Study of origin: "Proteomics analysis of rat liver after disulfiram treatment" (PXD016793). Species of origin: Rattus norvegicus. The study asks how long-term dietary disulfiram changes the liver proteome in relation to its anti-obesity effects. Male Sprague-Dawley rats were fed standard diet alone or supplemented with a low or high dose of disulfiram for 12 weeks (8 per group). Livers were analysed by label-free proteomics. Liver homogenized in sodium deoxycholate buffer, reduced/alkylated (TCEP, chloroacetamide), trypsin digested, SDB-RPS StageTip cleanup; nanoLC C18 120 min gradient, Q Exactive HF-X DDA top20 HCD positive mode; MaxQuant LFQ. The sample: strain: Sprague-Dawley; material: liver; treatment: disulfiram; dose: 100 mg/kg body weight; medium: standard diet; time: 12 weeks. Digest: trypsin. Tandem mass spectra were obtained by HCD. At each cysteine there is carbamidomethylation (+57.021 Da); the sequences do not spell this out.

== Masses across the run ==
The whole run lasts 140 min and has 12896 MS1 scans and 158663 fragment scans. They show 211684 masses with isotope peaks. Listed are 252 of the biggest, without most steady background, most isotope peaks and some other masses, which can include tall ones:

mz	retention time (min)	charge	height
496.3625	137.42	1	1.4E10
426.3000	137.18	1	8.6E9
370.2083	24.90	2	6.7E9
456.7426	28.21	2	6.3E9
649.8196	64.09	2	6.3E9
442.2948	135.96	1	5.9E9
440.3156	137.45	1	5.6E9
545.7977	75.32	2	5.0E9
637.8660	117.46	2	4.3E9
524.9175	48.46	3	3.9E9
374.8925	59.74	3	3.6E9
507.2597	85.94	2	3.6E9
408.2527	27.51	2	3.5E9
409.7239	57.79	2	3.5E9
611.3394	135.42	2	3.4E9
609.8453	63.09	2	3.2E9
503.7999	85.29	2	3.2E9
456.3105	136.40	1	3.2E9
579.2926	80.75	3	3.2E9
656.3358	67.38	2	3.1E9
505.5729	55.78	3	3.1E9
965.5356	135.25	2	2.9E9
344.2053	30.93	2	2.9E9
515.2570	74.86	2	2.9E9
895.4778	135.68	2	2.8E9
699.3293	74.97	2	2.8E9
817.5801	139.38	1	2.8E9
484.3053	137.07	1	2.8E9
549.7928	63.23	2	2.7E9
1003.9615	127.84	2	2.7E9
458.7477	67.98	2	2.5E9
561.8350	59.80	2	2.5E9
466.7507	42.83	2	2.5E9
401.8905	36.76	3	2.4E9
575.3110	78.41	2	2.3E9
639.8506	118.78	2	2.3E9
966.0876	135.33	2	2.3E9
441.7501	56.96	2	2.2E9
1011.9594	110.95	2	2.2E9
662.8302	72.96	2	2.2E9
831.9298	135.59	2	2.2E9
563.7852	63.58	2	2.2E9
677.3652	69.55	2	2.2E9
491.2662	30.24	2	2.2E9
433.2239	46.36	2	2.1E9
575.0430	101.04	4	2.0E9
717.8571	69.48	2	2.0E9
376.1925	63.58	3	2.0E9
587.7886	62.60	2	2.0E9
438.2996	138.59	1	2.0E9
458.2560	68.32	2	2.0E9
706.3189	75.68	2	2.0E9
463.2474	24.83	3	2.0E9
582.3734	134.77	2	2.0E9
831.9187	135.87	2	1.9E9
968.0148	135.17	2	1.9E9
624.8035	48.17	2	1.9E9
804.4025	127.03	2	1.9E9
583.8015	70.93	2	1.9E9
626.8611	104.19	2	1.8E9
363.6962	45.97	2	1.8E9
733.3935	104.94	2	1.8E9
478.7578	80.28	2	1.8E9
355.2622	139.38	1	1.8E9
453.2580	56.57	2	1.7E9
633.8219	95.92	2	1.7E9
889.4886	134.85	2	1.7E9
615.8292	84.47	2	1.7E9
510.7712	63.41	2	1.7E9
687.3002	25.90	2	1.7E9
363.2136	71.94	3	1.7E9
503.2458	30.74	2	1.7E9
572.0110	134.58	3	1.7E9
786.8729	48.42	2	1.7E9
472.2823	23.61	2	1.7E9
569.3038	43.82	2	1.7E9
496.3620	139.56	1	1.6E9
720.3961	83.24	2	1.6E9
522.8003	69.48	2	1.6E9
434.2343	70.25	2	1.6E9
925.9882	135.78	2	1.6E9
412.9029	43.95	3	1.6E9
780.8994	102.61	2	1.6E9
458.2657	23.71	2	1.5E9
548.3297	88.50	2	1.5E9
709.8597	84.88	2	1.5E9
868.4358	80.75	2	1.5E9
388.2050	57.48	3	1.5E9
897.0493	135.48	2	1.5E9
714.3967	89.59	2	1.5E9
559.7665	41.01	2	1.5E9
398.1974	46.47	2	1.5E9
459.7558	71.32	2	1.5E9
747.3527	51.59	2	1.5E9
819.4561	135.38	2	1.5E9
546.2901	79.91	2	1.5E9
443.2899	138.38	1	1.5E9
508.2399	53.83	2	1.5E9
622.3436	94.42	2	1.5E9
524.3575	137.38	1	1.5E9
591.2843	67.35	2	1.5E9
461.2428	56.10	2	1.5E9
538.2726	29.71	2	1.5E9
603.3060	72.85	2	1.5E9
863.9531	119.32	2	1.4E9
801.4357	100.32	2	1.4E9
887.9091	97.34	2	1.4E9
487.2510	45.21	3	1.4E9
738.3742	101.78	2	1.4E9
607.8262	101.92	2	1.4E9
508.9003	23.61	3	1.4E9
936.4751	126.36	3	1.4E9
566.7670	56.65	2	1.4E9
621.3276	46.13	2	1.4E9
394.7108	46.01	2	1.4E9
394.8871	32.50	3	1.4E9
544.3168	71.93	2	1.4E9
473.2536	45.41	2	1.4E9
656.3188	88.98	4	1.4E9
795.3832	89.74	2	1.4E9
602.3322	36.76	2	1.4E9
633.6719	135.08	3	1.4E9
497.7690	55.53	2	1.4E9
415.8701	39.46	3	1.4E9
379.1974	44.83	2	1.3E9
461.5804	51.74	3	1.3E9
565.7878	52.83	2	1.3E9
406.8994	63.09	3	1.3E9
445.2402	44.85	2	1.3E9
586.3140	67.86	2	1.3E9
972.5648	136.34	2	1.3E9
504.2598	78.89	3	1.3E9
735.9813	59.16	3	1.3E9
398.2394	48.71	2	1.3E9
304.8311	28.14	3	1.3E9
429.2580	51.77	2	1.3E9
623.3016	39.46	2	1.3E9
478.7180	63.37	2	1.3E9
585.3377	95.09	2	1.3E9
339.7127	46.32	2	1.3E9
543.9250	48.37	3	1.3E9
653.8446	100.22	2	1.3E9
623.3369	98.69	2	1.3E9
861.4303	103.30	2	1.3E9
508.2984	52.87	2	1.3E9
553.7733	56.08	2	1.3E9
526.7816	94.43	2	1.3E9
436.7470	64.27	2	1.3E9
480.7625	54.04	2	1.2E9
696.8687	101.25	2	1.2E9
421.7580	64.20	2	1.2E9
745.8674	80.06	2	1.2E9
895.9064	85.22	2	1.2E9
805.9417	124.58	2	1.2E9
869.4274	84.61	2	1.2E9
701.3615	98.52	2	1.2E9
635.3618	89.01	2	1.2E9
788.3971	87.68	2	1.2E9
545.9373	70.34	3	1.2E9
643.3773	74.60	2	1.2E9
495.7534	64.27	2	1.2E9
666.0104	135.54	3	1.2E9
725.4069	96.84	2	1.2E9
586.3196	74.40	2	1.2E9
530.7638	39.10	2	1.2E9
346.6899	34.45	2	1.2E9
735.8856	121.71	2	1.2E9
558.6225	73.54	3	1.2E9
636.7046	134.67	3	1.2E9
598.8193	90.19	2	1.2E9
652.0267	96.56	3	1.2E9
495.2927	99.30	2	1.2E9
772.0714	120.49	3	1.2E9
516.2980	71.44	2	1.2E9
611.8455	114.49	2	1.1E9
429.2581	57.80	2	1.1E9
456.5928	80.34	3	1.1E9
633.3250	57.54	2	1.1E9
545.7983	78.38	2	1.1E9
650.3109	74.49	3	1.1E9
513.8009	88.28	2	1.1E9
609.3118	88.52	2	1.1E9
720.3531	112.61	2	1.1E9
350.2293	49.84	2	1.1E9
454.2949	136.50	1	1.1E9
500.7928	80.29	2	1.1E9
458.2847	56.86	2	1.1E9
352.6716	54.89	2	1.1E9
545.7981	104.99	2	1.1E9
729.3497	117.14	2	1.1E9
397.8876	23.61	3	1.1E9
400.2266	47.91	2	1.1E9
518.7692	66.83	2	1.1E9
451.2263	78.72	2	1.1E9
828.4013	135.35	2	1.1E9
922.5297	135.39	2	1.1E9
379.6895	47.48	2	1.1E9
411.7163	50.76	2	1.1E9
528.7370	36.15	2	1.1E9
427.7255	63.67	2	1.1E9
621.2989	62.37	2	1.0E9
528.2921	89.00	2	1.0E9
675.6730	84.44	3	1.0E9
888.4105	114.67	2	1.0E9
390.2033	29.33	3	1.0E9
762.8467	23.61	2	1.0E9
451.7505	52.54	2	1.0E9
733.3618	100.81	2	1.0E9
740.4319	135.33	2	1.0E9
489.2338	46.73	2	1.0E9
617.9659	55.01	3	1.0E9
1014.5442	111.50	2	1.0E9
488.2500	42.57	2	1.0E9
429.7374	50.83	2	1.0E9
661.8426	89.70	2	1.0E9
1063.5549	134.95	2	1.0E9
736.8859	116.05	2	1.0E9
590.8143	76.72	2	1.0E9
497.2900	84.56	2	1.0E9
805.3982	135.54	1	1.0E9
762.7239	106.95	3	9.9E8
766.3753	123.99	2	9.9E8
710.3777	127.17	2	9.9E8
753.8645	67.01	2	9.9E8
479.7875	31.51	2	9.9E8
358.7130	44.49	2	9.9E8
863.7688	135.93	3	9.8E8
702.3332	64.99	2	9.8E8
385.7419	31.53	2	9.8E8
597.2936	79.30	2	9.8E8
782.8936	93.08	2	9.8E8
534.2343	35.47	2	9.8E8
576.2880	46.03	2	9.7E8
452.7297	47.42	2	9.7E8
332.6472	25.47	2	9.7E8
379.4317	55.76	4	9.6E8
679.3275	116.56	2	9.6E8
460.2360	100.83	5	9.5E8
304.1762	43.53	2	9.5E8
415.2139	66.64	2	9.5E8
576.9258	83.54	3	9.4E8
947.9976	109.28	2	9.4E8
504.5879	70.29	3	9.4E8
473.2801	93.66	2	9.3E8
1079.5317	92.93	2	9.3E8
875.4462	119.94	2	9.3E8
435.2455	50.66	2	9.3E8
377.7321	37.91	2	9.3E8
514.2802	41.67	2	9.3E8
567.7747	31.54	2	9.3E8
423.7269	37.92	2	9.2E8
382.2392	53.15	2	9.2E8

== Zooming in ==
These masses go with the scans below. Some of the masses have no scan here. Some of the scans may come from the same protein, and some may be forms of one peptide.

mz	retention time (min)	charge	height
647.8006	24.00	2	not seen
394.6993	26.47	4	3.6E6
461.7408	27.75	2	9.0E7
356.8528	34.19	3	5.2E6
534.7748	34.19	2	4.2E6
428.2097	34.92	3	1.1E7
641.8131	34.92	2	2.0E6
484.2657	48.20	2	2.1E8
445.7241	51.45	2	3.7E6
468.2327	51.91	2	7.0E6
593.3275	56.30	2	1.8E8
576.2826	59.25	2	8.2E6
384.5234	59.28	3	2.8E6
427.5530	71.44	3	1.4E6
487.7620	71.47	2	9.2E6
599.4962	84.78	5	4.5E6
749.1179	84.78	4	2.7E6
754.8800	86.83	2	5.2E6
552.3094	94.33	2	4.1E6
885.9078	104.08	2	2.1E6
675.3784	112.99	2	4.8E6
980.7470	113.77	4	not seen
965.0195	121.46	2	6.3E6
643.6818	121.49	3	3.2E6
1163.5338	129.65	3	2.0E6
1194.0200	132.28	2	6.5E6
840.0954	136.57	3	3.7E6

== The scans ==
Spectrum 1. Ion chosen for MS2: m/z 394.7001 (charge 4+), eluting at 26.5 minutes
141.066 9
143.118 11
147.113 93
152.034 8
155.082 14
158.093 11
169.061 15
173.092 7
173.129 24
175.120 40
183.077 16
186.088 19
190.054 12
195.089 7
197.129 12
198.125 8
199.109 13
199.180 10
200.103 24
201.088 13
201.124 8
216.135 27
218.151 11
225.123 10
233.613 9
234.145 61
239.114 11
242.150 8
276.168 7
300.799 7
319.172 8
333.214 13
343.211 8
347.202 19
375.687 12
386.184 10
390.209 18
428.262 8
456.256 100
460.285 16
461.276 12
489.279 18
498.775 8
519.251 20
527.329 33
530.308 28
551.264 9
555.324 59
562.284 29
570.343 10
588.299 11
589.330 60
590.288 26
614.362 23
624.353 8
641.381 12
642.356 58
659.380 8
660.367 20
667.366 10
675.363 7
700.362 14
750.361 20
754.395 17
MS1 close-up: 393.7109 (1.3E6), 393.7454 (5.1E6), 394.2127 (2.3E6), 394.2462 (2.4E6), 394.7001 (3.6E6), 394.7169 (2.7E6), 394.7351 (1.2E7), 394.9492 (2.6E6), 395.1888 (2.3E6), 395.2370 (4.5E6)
Peak labels:
y1 +R	175.120
y3 +SG	319.172
y4 +A	390.209
y5 +E	519.251
y6 +A	590.288
b4++	233.613
b7 +LGN	750.361
b7++	375.687
y1-NH3	158.093
Ranking:
* HRGDLGNVHAEASGR 99%
Source protein: Copper chaperone for superoxide dismutase (Ccs, Q9JK72)

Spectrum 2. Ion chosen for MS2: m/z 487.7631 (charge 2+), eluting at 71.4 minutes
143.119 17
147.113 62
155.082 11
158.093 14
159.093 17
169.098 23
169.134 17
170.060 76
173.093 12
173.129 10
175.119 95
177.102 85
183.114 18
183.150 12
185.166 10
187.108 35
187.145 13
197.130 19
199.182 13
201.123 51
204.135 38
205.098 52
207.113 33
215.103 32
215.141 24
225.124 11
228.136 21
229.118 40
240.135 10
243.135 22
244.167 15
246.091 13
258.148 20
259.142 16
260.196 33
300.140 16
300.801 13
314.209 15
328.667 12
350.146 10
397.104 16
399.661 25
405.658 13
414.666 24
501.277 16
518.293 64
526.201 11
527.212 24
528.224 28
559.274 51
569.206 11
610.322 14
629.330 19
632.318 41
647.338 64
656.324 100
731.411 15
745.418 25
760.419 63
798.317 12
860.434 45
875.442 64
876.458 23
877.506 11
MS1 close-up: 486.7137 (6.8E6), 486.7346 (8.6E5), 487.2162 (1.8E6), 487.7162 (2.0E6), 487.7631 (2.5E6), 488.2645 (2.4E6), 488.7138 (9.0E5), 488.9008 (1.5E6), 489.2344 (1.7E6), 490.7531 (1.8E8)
Peak labels:
y1 +R	175.119
y4 +TLE	518.293
y5 +E	647.338
y6 +I	760.419
y7 +D	875.442
b2 +VD	215.103
y1-NH3	158.093
y5-H2O	629.330
a2	187.108
Ranking:
* VDIETLER 99%
Source protein: Carotenoid-cleaving dioxygenase, mitochondrial (Bco2, A3KN98)

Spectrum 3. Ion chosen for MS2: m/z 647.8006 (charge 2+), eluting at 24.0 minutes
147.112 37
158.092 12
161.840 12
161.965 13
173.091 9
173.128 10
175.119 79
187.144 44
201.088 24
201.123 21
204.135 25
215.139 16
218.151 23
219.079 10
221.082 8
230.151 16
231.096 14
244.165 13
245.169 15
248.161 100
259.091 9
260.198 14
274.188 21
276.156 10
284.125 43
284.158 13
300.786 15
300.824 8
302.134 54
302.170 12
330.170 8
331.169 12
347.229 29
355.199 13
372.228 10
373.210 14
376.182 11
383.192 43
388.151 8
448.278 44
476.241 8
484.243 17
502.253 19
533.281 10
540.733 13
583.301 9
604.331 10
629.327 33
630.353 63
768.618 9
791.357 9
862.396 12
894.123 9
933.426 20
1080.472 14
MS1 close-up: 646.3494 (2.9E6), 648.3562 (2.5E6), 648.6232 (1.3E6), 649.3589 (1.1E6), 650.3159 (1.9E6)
Peak labels:
y1 +K	147.112
y2 +G	204.135
y4 +GD	376.182
y8	791.357
y9 +A	862.396
y10 +A	933.426
y11 +M[Oxidation]	1080.472
y11++	540.733
b2 +TL	215.139
y3-NH3	302.134
a2	187.144
Ranking:
* TLM[Oxidation]AAGDKDGDGK 99%
Source protein: Parvalbumin alpha (Pvalb, P02625)

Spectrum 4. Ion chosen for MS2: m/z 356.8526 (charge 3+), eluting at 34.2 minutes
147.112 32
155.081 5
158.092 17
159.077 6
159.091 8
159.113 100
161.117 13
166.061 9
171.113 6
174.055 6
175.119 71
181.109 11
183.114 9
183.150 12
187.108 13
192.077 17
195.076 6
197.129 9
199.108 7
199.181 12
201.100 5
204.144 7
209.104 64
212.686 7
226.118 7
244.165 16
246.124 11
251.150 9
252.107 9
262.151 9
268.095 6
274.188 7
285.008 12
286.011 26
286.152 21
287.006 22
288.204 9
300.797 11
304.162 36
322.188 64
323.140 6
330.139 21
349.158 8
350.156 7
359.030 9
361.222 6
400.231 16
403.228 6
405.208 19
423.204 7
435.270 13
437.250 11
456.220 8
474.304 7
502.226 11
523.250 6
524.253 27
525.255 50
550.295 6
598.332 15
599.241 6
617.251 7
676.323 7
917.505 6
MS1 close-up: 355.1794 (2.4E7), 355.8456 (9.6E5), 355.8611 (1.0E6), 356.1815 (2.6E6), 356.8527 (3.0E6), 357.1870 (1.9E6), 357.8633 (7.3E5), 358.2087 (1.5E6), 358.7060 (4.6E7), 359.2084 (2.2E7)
Peak labels:
y1 +R	175.119
y2 +E	304.162
y3 +T	405.208
b2 +AH	209.104
b3 +L	322.188
b4 +L	435.270
b5 +D	550.295
y1-NH3	158.092
y2-H2O	286.152
y4-NH3	502.226
y5-NH3	617.251
a2	181.109
Ranking:
* AHLLDNTER 99%
Source protein: Vesicle transport through interaction with t-SNAREs homolog 1A (Vti1a, Q9JI51)

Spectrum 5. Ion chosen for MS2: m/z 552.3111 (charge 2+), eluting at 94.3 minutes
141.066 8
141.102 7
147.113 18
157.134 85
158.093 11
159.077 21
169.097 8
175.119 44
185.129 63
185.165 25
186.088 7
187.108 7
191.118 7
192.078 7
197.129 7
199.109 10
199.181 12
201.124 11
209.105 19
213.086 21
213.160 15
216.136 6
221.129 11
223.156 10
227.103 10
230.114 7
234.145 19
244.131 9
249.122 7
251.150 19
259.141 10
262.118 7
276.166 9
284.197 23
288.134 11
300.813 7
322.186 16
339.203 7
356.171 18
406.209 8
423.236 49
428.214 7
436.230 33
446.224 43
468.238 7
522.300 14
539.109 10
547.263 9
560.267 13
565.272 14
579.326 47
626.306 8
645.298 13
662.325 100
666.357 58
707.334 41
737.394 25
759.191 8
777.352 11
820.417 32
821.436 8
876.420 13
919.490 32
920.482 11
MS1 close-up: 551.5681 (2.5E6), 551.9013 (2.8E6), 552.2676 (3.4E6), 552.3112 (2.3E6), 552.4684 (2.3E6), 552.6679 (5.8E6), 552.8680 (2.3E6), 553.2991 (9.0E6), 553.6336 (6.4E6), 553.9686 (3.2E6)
Peak labels:
y1 +K	147.113
y2 +S	234.145
y4 +PD	446.224
y5 +N	560.267
y6 +F	707.334
y7 +L	820.417
y8 +V	919.490
b2 +AI	185.129
b3 +V	284.197
y2-H2O	216.136
y4-H2O	428.214
a2	157.134
Ranking:
* AIVLFNPDSK 99%
Source protein: Retinoic acid receptor RXR-alpha (Rxra, Q05343)

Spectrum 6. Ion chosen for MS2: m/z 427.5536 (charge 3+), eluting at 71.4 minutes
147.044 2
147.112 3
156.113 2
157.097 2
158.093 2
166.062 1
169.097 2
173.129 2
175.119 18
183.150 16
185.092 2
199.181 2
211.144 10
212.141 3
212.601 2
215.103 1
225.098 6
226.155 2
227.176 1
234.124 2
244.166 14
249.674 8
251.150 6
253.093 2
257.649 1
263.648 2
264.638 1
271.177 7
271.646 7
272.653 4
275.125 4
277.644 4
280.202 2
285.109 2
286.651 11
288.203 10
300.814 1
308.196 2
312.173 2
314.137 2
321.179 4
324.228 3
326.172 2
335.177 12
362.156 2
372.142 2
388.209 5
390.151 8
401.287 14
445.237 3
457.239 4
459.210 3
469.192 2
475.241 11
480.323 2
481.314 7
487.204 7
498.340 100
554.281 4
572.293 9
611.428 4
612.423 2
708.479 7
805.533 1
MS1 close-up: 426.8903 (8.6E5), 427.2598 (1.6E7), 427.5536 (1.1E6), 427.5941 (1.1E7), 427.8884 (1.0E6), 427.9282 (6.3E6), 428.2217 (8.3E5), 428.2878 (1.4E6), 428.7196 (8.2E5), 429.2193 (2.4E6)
Peak labels: -
Ranking: unassigned
Several fragments fit a peptide of similar m/z: IHHSPPLPILR [z=3] - y1 175.119, b2 251.150, y2 288.203, b3 388.209, y3 401.287, b4 475.241, y4 498.340, b5 572.293, y5 611.428, y6 708.479, y7 805.533

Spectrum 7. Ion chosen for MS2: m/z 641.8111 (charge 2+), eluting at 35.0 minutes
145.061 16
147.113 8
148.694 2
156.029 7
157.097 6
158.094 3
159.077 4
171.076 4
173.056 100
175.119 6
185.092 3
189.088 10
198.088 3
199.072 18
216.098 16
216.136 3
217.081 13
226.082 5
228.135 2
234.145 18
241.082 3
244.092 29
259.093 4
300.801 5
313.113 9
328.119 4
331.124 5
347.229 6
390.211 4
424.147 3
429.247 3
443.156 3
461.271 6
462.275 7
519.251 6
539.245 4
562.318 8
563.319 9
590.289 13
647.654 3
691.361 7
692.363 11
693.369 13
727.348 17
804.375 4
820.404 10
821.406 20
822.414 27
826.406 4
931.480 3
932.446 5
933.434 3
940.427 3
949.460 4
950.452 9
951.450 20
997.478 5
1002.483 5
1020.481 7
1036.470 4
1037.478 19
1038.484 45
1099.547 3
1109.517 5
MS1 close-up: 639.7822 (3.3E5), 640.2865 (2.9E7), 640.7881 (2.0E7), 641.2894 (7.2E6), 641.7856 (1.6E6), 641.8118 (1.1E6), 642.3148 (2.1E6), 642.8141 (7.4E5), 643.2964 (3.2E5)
Relative to scan 1, the neutral mass is about 293.16 Da lighter. The peaks in common include scan 1's y1, y4, y5 and y6.
Peak labels:
y1 +R	175.119
y4 +ASG	390.211
y5 +E	519.251
y6 +A	590.289
y7 +H	727.348
y10 +GNV	997.478
b2 +GD	173.056
y1-NH3	158.094
b6-NH3	539.245
a2	145.061
internal-ASG-H2O	198.088
internal-ASG	216.098
Ranking:
* GDLGNVHAEASGR 99%
Source protein: Copper chaperone for superoxide dismutase (Ccs, Q9JK72)
Further peaks fit a co-eluting peptide: DGASEEETNLSK [z=2] - y1 147.113, y2 234.145, b3 244.092, b4 331.124, y3 347.229, y4 461.271, y5 562.318, y6 691.361, y7 820.404

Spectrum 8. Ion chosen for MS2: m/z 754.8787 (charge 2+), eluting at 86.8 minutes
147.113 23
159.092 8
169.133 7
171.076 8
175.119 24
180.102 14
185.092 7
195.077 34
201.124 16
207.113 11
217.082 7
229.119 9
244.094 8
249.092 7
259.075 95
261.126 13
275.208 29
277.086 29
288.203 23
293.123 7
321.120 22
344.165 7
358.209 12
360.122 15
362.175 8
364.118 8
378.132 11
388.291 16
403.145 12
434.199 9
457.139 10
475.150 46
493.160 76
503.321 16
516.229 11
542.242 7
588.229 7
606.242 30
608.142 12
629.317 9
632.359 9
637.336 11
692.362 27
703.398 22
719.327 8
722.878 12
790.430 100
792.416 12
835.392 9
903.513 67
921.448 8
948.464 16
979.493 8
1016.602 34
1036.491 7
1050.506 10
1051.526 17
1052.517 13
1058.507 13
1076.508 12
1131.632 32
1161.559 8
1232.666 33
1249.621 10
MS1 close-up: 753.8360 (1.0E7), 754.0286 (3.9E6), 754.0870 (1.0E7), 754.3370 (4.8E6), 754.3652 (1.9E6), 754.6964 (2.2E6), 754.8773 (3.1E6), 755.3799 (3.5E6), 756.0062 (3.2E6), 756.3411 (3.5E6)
Peak labels:
y1 +K	147.113
y2 +K	275.208
y3 +I	388.291
y4 +D	503.321
y5 +E	632.359
y6 +A	703.398
y7 +S	790.430
y8 +L	903.513
y9 +L	1016.602
y10 +D	1131.632
y11 +T	1232.666
b2 +[Acetyl]-SM[Oxidation]	277.086
b3 +T	378.132
b4 +D	493.160
b5 +L	606.242
b6 +L	719.327
b2-H2O	259.075
b3-H2O	360.122
b4-H2O	475.150
b5-CH4SO	542.242
b5-H2O	588.229
a2	249.092
prec-CH4SO++	722.878
internal-LS	201.124
internal-TD	217.082
internal-DL	229.119
internal-M[Oxidation]TD	364.118
internal-SAED	403.145
Ranking:
* [Acetyl]-SM[Oxidation]TDLLSAEDIKK 99%
Source protein: Parvalbumin alpha (Pvalb, P02625)

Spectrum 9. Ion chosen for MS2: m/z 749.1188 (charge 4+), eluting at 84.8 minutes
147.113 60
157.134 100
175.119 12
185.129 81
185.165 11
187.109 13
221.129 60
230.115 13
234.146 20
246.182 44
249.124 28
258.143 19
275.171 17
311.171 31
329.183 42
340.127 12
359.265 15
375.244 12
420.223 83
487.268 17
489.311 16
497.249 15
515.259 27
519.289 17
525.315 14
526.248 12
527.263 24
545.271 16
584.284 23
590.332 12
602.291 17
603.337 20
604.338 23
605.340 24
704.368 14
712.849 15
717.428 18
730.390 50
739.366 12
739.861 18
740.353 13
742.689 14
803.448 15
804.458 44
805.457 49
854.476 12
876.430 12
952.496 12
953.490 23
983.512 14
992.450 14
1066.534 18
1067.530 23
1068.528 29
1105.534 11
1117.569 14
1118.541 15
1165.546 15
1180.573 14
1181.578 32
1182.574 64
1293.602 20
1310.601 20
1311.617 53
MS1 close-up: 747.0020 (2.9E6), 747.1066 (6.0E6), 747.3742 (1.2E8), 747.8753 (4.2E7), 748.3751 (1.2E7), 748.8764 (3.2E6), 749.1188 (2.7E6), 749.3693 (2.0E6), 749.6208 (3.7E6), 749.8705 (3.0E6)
Peak labels:
y1 +K	147.113
y2 +Q	275.171
y4 +HI	525.315
y7 +TLD	854.476
y8 +E	983.512
y15++	876.430
b2 +TF	249.124
b8	992.450
b9 +L	1105.534
y2-NH3	258.143
a2	221.129
Ranking:
* TFEEKDIELHLESSSHQETLDHIQK 90%
Source protein: DBIRD complex subunit ZNF326 (Zfp326, A0ABK0LL74)

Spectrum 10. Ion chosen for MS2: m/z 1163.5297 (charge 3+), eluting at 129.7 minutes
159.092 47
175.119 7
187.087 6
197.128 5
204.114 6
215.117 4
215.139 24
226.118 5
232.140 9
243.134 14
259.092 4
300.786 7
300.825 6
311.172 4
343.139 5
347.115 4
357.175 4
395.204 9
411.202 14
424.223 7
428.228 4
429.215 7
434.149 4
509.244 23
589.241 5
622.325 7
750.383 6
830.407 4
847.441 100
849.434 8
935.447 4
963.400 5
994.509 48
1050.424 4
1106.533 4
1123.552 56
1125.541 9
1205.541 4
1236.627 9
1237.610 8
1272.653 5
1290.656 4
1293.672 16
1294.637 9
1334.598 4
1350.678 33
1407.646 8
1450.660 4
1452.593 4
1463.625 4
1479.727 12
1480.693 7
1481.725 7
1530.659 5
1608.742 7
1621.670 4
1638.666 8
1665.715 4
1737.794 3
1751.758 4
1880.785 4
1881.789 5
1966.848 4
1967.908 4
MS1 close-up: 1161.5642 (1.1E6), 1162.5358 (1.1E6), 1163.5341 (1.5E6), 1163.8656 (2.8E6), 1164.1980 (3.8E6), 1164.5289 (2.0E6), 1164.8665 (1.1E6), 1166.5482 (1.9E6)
Peak labels:
y1 +R	175.119
y2 +G	232.140
y3 +Y	395.204
y4 +N	509.244
y5 +I	622.325
y6 +Q	750.383
y7 +P	847.441
y7++	424.223
y8 +F	994.509
y9 +E	1123.552
y10 +I	1236.627
y11 +G	1293.672
y12 +G	1350.678
y13 +E	1479.727
y14 +E	1608.742
y15 +E	1737.794
y25++	1450.660
y26++ +C	1530.659
b2 +EI	243.134
b3 +W	429.215
b4 +C	589.241
b13	1638.666
b14 +L	1751.758
b15 +E	1880.785
y2-NH3	215.117
y7-NH3	830.407
y9-NH3	1106.533
b3-H2O	411.202
b13-NH3	1621.670
a2	215.139
internal-PQ	226.118
internal-EE	259.092
internal-WC	347.115
internal-ENL	357.175
internal-WCS	434.149
W immonium	159.092
b15 isotope	1881.789
Ranking:
* EIWCSPENLHQEDLEEEGGIEFPQINYGR 99%
Source protein: Carotenoid-cleaving dioxygenase, mitochondrial (Bco2, A3KN98)

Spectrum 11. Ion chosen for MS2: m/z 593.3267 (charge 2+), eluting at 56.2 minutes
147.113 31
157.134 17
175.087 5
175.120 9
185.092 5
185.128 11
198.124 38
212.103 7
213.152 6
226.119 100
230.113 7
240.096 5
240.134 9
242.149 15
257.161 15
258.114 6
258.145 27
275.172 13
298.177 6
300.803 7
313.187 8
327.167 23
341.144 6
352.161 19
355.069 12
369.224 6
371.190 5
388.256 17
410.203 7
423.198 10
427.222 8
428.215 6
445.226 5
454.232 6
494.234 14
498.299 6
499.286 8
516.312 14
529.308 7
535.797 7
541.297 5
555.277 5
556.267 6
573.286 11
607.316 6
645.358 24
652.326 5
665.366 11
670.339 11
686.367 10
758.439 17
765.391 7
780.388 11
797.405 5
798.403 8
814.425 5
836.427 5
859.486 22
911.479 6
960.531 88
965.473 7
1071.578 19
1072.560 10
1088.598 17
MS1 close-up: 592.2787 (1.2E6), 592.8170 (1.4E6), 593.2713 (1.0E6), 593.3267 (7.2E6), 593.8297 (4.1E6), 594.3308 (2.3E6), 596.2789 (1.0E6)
Peak labels:
y1 +K	147.113
y2 +Q	275.172
y3 +L	388.256
y4 +Q	516.312
y5 +E	645.358
y6 +L	758.439
y7 +T	859.486
y8 +T	960.531
y9 +Q	1088.598
b2 +PQ	226.119
b3 +T	327.167
b4 +T	428.215
b5 +L	541.297
b6 +E	670.339
b7 +Q	798.403
b8 +L	911.479
y2-H2O	257.161
y2-NH3	258.145
y4-NH3	499.286
y9-NH3	1071.578
y9-H2O++	535.797
b4-H2O	410.203
b6-H2O	652.326
b7-H2O	780.388
a2	198.124
internal-QT-H2O	212.103
internal-QT	230.113
internal-QL	242.149
internal-LEQ	371.190
internal-TTLE	445.226
Ranking:
* PQTTLEQLQK 90%

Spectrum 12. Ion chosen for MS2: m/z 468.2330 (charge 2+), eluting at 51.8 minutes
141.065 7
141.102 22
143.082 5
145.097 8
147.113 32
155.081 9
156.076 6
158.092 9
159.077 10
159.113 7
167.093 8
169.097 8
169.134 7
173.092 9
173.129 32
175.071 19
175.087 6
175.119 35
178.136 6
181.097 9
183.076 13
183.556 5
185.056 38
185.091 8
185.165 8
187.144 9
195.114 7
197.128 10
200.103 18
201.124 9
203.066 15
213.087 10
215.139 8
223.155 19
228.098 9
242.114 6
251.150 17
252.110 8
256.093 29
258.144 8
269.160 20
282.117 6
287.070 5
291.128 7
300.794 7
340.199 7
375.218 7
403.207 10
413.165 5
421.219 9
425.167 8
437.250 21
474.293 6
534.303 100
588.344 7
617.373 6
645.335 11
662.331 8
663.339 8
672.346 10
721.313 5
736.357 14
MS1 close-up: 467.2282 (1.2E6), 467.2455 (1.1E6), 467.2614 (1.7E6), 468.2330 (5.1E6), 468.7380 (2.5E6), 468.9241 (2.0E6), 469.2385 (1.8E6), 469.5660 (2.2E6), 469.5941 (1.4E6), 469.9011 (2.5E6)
Peak labels:
y2 +HL	269.160
y3 +A	340.199
y4 +P	437.250
y5 +P	534.303
b2 +DS	203.066
y2-H2O	251.150
y6-NH3	645.335
b2-H2O	185.056
b3-H2O	256.093
a2	175.071
internal-PPAH	403.207
Ranking:
* DSAQPPAHL 99%
Source protein: Copper chaperone for superoxide dismutase (Ccs, Q9JK72)

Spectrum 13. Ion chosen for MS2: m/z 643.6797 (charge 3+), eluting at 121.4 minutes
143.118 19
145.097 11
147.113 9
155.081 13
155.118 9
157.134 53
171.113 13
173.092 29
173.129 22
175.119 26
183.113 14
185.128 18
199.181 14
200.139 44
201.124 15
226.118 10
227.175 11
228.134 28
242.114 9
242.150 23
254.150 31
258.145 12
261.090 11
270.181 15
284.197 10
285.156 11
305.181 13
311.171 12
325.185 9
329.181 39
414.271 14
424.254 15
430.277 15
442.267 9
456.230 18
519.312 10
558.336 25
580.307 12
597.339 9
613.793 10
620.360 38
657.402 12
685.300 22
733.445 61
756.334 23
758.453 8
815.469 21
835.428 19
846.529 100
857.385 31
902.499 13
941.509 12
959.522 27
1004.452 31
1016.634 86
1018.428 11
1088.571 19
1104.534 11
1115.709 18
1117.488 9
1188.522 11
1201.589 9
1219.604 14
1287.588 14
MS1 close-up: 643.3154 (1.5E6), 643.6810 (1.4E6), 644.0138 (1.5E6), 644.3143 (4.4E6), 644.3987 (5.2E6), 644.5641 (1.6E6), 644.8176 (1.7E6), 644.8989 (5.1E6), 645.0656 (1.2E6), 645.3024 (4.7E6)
Peak labels:
y1 +R	175.119
y4 +GVV	430.277
y5 +Q	558.336
y6 +V	657.402
y7 +T	758.453
y8 +G	815.469
y9 +S	902.499
y10 +G	959.522
y11 +E	1088.571
y12 +M	1219.604
b2 +NL	228.134
b3 +G	285.156
b7	597.339
y10-H2O	941.509
y12-H2O	1201.589
b7-NH3	580.307
a2	200.139
internal-LGA	242.150
internal-GTV	258.145
internal-VAI	284.197
Ranking:
* NLGAAVAIMEGSGTVQGVVR 99%
Source protein: Copper chaperone for superoxide dismutase (Ccs, Q9JK72)
Further peaks fit a co-eluting peptide: ATVGILITTIASK [z=2] - y1 147.113, b2 173.092, y3 305.181, b4 329.181, b5 442.267, y5 519.312, y6 620.360, y7 733.445, y8 846.529, y10 1016.634, y11 1115.709

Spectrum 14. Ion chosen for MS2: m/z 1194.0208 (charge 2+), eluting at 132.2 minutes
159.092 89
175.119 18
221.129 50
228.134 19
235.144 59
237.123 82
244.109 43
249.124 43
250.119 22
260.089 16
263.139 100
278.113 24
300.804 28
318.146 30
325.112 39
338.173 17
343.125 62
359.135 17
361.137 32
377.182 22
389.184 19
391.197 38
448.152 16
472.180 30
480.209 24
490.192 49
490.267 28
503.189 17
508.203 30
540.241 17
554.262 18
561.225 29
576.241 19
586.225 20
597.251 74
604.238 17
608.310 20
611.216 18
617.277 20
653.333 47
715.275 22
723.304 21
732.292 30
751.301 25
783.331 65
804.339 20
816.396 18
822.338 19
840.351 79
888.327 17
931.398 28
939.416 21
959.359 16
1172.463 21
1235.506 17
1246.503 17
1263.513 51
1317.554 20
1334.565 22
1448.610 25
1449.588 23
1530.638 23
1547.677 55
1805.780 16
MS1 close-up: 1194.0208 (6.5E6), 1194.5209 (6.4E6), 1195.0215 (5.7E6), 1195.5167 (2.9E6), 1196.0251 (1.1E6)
Peak labels:
y2 +FA	237.123
y3 +T	338.173
y6 +N[Deamidated]GS	597.251
y7 +W	783.331
y8 +G	840.351
y9 +V	939.416
b2 +VY	263.139
b4 +IN	490.267
b5 +Y	653.333
b6 +Y	816.396
b10	1263.513
b11 +A	1334.565
b12 +N	1448.610
b13 +V	1547.677
y8-H2O	822.338
b10-NH3	1246.503
b11-NH3	1317.554
b13-NH3	1530.638
a2	235.144
internal-TF-CO	221.129
internal-IN	228.134
internal-GW	244.109
internal-TF	249.124
internal-NY-CO	250.119
internal-N[Deamidated]GS	260.089
internal-NY	278.113
internal-GWN[Deamidated]	359.135
internal-N[Deamidated]GST	361.137
internal-YIN	391.197
internal-DM[Oxidation]NA	448.152
internal-YINY	554.262
W immonium	159.092
Ranking:
* VYINYYDM[Oxidation]NAANVGWN[Deamidated]GSTFA 95%
Source protein: Macrophage migration inhibitory factor (Mif, P30904)

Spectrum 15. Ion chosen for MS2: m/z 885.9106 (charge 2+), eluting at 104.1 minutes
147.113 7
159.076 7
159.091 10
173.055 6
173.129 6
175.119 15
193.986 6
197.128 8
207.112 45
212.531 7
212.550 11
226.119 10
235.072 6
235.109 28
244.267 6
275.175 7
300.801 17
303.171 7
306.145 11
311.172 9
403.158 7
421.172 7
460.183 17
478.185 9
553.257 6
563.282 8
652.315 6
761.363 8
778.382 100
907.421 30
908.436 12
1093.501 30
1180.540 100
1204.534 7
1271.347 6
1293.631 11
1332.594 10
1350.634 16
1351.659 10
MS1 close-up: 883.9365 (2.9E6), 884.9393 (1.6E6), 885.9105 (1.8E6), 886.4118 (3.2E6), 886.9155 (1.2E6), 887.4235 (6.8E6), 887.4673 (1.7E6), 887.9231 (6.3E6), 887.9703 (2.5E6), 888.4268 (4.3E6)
Peak labels:
y1 +R	175.119
y6	778.382
y7 +E	907.421
y8 +W	1093.501
y9 +S	1180.540
y10 +I	1293.631
y11 +G	1350.634
b2 +SF	235.109
b3 +A	306.145
b4 +D	421.172
b5 +G	478.185
y6-NH3	761.363
b4-H2O	403.158
b5-H2O	460.183
a2	207.112
internal-DG	173.055
internal-PQ	226.119
W immonium	159.091
Ranking:
* SFADGISWEPQYNTR 99%
Source protein: Carotenoid-cleaving dioxygenase, mitochondrial (Bco2, A3KN98)

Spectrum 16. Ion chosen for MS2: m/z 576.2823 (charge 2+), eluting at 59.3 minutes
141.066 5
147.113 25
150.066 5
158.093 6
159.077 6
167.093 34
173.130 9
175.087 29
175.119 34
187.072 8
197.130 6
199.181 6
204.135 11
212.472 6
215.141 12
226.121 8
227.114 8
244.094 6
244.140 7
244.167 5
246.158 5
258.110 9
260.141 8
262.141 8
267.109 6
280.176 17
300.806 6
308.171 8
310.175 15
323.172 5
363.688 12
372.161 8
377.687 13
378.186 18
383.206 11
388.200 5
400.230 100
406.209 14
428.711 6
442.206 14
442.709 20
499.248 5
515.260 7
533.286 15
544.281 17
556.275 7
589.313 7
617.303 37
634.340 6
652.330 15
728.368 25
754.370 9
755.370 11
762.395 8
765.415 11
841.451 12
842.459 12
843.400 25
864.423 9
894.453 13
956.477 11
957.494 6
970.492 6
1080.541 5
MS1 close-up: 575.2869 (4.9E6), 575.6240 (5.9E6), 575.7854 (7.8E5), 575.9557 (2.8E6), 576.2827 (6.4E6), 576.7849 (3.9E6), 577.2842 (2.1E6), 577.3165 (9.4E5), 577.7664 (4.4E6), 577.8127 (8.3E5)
Peak labels:
y1 +K	147.113
y2 +Y	310.175
y5 +DQV	652.330
y6 +L	765.415
y6++	383.206
y7 +E	894.453
y9 +GE	1080.541
b3 +AGE	258.110
Ranking:
* AGEELDQVYK 90%
Source protein: Carotenoid-cleaving dioxygenase, mitochondrial (Bco2, A3KN98)
Further peaks fit a co-eluting peptide: SRFPEHELNVDPQR [z=3] - y1 175.119, b2 244.140, y3 400.230, y4 515.260, b5 617.303, y6 728.368, y7 841.451, y8 970.492

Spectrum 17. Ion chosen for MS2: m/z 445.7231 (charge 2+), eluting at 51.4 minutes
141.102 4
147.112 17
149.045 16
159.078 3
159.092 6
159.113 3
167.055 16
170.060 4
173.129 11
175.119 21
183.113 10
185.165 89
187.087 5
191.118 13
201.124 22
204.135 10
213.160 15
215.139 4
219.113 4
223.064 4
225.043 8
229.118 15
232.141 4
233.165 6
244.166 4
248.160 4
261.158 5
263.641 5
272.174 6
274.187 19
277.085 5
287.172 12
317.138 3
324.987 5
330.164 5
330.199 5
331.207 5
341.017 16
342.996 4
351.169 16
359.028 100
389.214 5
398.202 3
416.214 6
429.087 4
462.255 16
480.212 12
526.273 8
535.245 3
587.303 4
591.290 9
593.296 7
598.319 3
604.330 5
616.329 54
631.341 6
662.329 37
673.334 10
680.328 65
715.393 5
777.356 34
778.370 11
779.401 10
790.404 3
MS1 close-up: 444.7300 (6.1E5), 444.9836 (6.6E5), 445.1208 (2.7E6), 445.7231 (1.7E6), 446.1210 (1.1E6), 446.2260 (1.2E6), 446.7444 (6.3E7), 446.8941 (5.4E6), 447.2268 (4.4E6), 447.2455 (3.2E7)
Peak labels:
y1 +R	175.119
y2 +G	232.141
y3 +V	331.207
y5 +EM	591.290
y6 +A	662.329
y7 +D	777.356
b2 +ID	229.118
a2	201.124
Ranking:
* IDAEMVGR 99%
Source protein: Uridine 5'-monophosphate synthase (Umps, A6IRJ8)

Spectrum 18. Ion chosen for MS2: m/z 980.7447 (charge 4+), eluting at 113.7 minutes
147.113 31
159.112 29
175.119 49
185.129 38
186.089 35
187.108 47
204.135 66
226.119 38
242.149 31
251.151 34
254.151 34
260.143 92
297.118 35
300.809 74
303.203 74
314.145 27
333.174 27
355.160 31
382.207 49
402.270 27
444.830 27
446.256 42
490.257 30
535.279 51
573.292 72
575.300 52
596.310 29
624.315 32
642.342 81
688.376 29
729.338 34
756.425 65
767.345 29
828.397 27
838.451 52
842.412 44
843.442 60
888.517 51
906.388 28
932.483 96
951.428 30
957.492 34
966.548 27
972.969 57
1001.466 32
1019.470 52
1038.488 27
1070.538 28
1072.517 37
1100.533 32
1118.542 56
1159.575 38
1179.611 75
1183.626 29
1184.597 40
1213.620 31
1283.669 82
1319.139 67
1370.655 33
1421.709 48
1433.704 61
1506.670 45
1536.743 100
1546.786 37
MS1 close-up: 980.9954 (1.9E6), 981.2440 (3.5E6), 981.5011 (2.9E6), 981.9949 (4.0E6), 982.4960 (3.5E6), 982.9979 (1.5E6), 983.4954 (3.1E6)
Peak labels:
y1 +K	147.113
y2 +G	204.135
y3 +V	303.203
y4 +V	402.270
y7 +PQE	756.425
y8 +S	843.442
y9 +N	957.492
y13	1433.704
y14 +L	1546.786
y15++ +H	842.412
y23+++	828.397
y25++ +PG	1319.139
b2 +VS	187.108
b8	932.483
b9++ +H	535.279
b11 +LT	1283.669
b11++	642.342
a2	159.112
internal-PGV	254.151
internal-GQQ	314.145
internal-PQE	355.160
internal-PGVQ	382.207
internal-PEFLH	624.315
Ranking:
* VSMKPEFLHLTPGVQLETGGDHLGQQYNSPQEVVGK 90%
Source protein: Uridine 5'-monophosphate synthase (Umps, A6IRJ8)

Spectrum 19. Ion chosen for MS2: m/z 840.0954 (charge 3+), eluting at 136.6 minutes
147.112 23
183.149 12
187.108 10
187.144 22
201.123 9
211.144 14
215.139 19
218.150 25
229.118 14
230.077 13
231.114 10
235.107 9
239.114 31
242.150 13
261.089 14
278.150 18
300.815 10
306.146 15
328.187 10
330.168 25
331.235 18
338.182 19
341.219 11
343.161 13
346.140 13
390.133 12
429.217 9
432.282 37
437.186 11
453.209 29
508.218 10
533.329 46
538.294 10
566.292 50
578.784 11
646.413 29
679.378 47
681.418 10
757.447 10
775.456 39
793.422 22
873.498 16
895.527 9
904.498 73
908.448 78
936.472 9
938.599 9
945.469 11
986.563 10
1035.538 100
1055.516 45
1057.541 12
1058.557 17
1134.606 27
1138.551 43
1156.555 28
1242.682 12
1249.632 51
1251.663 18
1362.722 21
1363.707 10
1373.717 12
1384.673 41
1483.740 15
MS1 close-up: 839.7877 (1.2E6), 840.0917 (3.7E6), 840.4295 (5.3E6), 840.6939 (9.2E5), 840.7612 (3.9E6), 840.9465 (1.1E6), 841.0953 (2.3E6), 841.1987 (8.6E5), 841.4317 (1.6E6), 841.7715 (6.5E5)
Peak labels:
y1 +K	147.112
y2 +A	218.150
y3 +L	331.235
y4 +T	432.282
y5 +T	533.329
y6 +L	646.413
y7 +E	775.456
y8 +E	904.498
y9 +M	1035.538
y10 +V	1134.606
y11 +D	1249.632
y12 +L	1362.722
b2 +TH	239.114
b3 +V	338.182
b4 +D	453.209
b5 +I	566.292
b6 +L	679.378
b7 +N	793.422
b8 +D	908.448
b9 +F	1055.516
b10 +T	1156.555
b10++	578.784
b12 +LD	1384.673
b13 +V	1483.740
y2-NH3	201.123
y7-H2O	757.447
b10-H2O	1138.551
a5	538.294
internal-TL-CO	187.144
internal-TL	215.139
internal-DI	229.118
internal-ND	230.077
internal-VM	231.114
internal-ME	261.089
internal-VDI	328.187
internal-TLD	330.168
internal-ILN	341.219
internal-LND	343.161
internal-MEE	390.133
Ranking:
* THVDILNDFTLDVMEELTTLAK 99%
Source protein: Uridine 5'-monophosphate synthase (Umps, A6IRJ8)

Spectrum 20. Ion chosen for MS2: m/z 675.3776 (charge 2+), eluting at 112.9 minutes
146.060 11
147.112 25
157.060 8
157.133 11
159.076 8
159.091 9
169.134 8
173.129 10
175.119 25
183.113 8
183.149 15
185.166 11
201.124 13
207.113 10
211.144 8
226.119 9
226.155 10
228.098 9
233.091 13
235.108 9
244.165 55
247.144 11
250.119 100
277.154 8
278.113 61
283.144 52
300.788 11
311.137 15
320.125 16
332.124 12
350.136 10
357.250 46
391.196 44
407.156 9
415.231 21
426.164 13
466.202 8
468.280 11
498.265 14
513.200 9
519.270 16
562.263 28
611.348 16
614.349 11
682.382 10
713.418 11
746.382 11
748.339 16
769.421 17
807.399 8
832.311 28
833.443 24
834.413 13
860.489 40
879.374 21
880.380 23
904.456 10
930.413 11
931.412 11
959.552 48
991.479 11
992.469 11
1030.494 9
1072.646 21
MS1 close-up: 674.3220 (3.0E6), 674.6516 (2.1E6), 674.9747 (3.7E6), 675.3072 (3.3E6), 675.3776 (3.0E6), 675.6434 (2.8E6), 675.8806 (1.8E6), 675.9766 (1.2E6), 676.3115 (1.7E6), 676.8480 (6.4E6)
Peak labels:
y1 +K	147.112
y3 +PL	357.250
y5 +EQ	614.349
y6 +V	713.418
y7 +F	860.489
y8 +V	959.552
y9 +I	1072.646
b2 +NY	278.113
b3 +I	391.196
y4-NH3	468.280
a2	250.119
Ranking:
* NYIVFVEQPLK 95%
Source protein: Carotenoid-cleaving dioxygenase, mitochondrial (Bco2, A3KN98)
Further peaks fit a co-eluting peptide: YFDSFGDLSSASAIM[Oxidation]GNPK [z=3] - y2 244.165, b2 311.137, y4 415.231, b3 426.164, b4 513.200, y5 562.263, y7 746.382, b7 832.311, y9 904.456

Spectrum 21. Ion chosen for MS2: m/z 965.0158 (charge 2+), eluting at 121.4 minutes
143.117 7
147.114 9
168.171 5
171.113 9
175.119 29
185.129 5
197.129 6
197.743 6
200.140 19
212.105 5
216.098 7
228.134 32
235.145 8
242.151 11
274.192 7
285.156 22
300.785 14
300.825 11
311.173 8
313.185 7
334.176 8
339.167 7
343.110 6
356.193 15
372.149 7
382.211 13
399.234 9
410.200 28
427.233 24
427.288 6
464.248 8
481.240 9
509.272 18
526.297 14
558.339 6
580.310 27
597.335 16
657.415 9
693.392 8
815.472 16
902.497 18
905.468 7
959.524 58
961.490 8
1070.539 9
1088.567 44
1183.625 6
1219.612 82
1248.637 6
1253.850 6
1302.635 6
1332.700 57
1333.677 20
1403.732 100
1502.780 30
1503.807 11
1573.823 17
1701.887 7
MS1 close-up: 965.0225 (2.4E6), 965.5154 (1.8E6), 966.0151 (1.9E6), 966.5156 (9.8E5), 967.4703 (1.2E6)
The same neutral mass as scan 13, at another charge and at about the same time. The peaks in common include scan 13's y1, y5, y6, y8, y9, y10, y11 and y12.
Peak labels:
y1 +R	175.119
y2 +V	274.192
y5 +QGV	558.339
y6 +V	657.415
y8 +GT	815.472
y9 +S	902.497
y10 +G	959.524
y11 +E	1088.567
y12 +M	1219.612
y13 +I	1332.700
y14 +A	1403.732
y15 +V	1502.780
y16 +A	1573.823
y18 +GA	1701.887
b2 +NL	228.134
b3 +G	285.156
b4 +A	356.193
b5 +A	427.233
b6 +V	526.297
b7 +A	597.335
b4-NH3	339.167
b5-NH3	410.200
b6-NH3	509.272
b7-NH3	580.310
b8-NH3	693.392
a2	200.140
a5	399.234
internal-LG-CO	143.117
internal-LG	171.113
internal-AI	185.129
internal-LGA	242.151
internal-LGAA	313.185
Ranking:
* NLGAAVAIMEGSGTVQGVVR 99%
Source protein: Copper chaperone for superoxide dismutase (Ccs, Q9JK72)

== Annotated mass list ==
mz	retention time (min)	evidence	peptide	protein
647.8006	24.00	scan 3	TLM[Oxidation]AAGDKDGDGK	Pvalb
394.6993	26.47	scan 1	HRGDLGNVHAEASGR	Ccs
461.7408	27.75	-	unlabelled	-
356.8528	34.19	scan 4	AHLLDNTER	Vti1a
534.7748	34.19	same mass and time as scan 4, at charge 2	AHLLDNTER	Vti1a
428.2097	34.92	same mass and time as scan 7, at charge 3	GDLGNVHAEASGR	Ccs
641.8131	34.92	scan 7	GDLGNVHAEASGR	Ccs
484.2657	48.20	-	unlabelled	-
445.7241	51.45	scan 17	IDAEMVGR	Umps
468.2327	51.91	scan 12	DSAQPPAHL	Ccs
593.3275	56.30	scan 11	PQTTLEQLQK	-
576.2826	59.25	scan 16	AGEELDQVYK	Bco2
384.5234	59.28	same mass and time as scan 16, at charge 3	AGEELDQVYK	Bco2
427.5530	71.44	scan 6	unlabelled	-
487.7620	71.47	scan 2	VDIETLER	Bco2
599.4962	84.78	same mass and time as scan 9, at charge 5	TFEEKDIELHLESSSHQETLDHIQK	Zfp326
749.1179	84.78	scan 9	TFEEKDIELHLESSSHQETLDHIQK	Zfp326
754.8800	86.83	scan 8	[Acetyl]-SM[Oxidation]TDLLSAEDIKK	Pvalb
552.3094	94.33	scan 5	AIVLFNPDSK	Rxra
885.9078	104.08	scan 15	SFADGISWEPQYNTR	Bco2
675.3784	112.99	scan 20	NYIVFVEQPLK	Bco2
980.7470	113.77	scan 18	VSMKPEFLHLTPGVQLETGGDHLGQQYNSPQEVVGK	Umps
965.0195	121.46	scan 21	NLGAAVAIMEGSGTVQGVVR	Ccs
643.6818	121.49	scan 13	NLGAAVAIMEGSGTVQGVVR	Ccs
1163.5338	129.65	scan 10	EIWCSPENLHQEDLEEEGGIEFPQINYGR	Bco2
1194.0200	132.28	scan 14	VYINYYDM[Oxidation]NAANVGWN[Deamidated]GSTFA	Mif
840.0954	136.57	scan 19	THVDILNDFTLDVMEELTTLAK	Umps

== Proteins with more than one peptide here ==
- Scans 1, 7, 12, 13 and 21: 4 peptides of Copper chaperone for superoxide dismutase (Ccs, Q9JK72). These scans cover residues 85-104, 164-178 and 266-274 of its 274 residues.
- Scans 2, 10, 15, 16 and 20: 5 peptides of Carotenoid-cleaving dioxygenase, mitochondrial (Bco2, A3KN98). These scans cover residues 154-161, 246-256, 271-285, 345-354 and 397-425 of its 532 residues.
- Scans 3 and 8: 2 peptides of Parvalbumin alpha (Pvalb, P02625). These scans cover residues 2-14 and 85-97 of its 110 residues.
- Scans 17, 18 and 19: 3 peptides of Uridine 5'-monophosphate synthase (Umps, A6IRJ8). These scans cover residues 189-196, 282-303 and 406-441 of its 481 residues.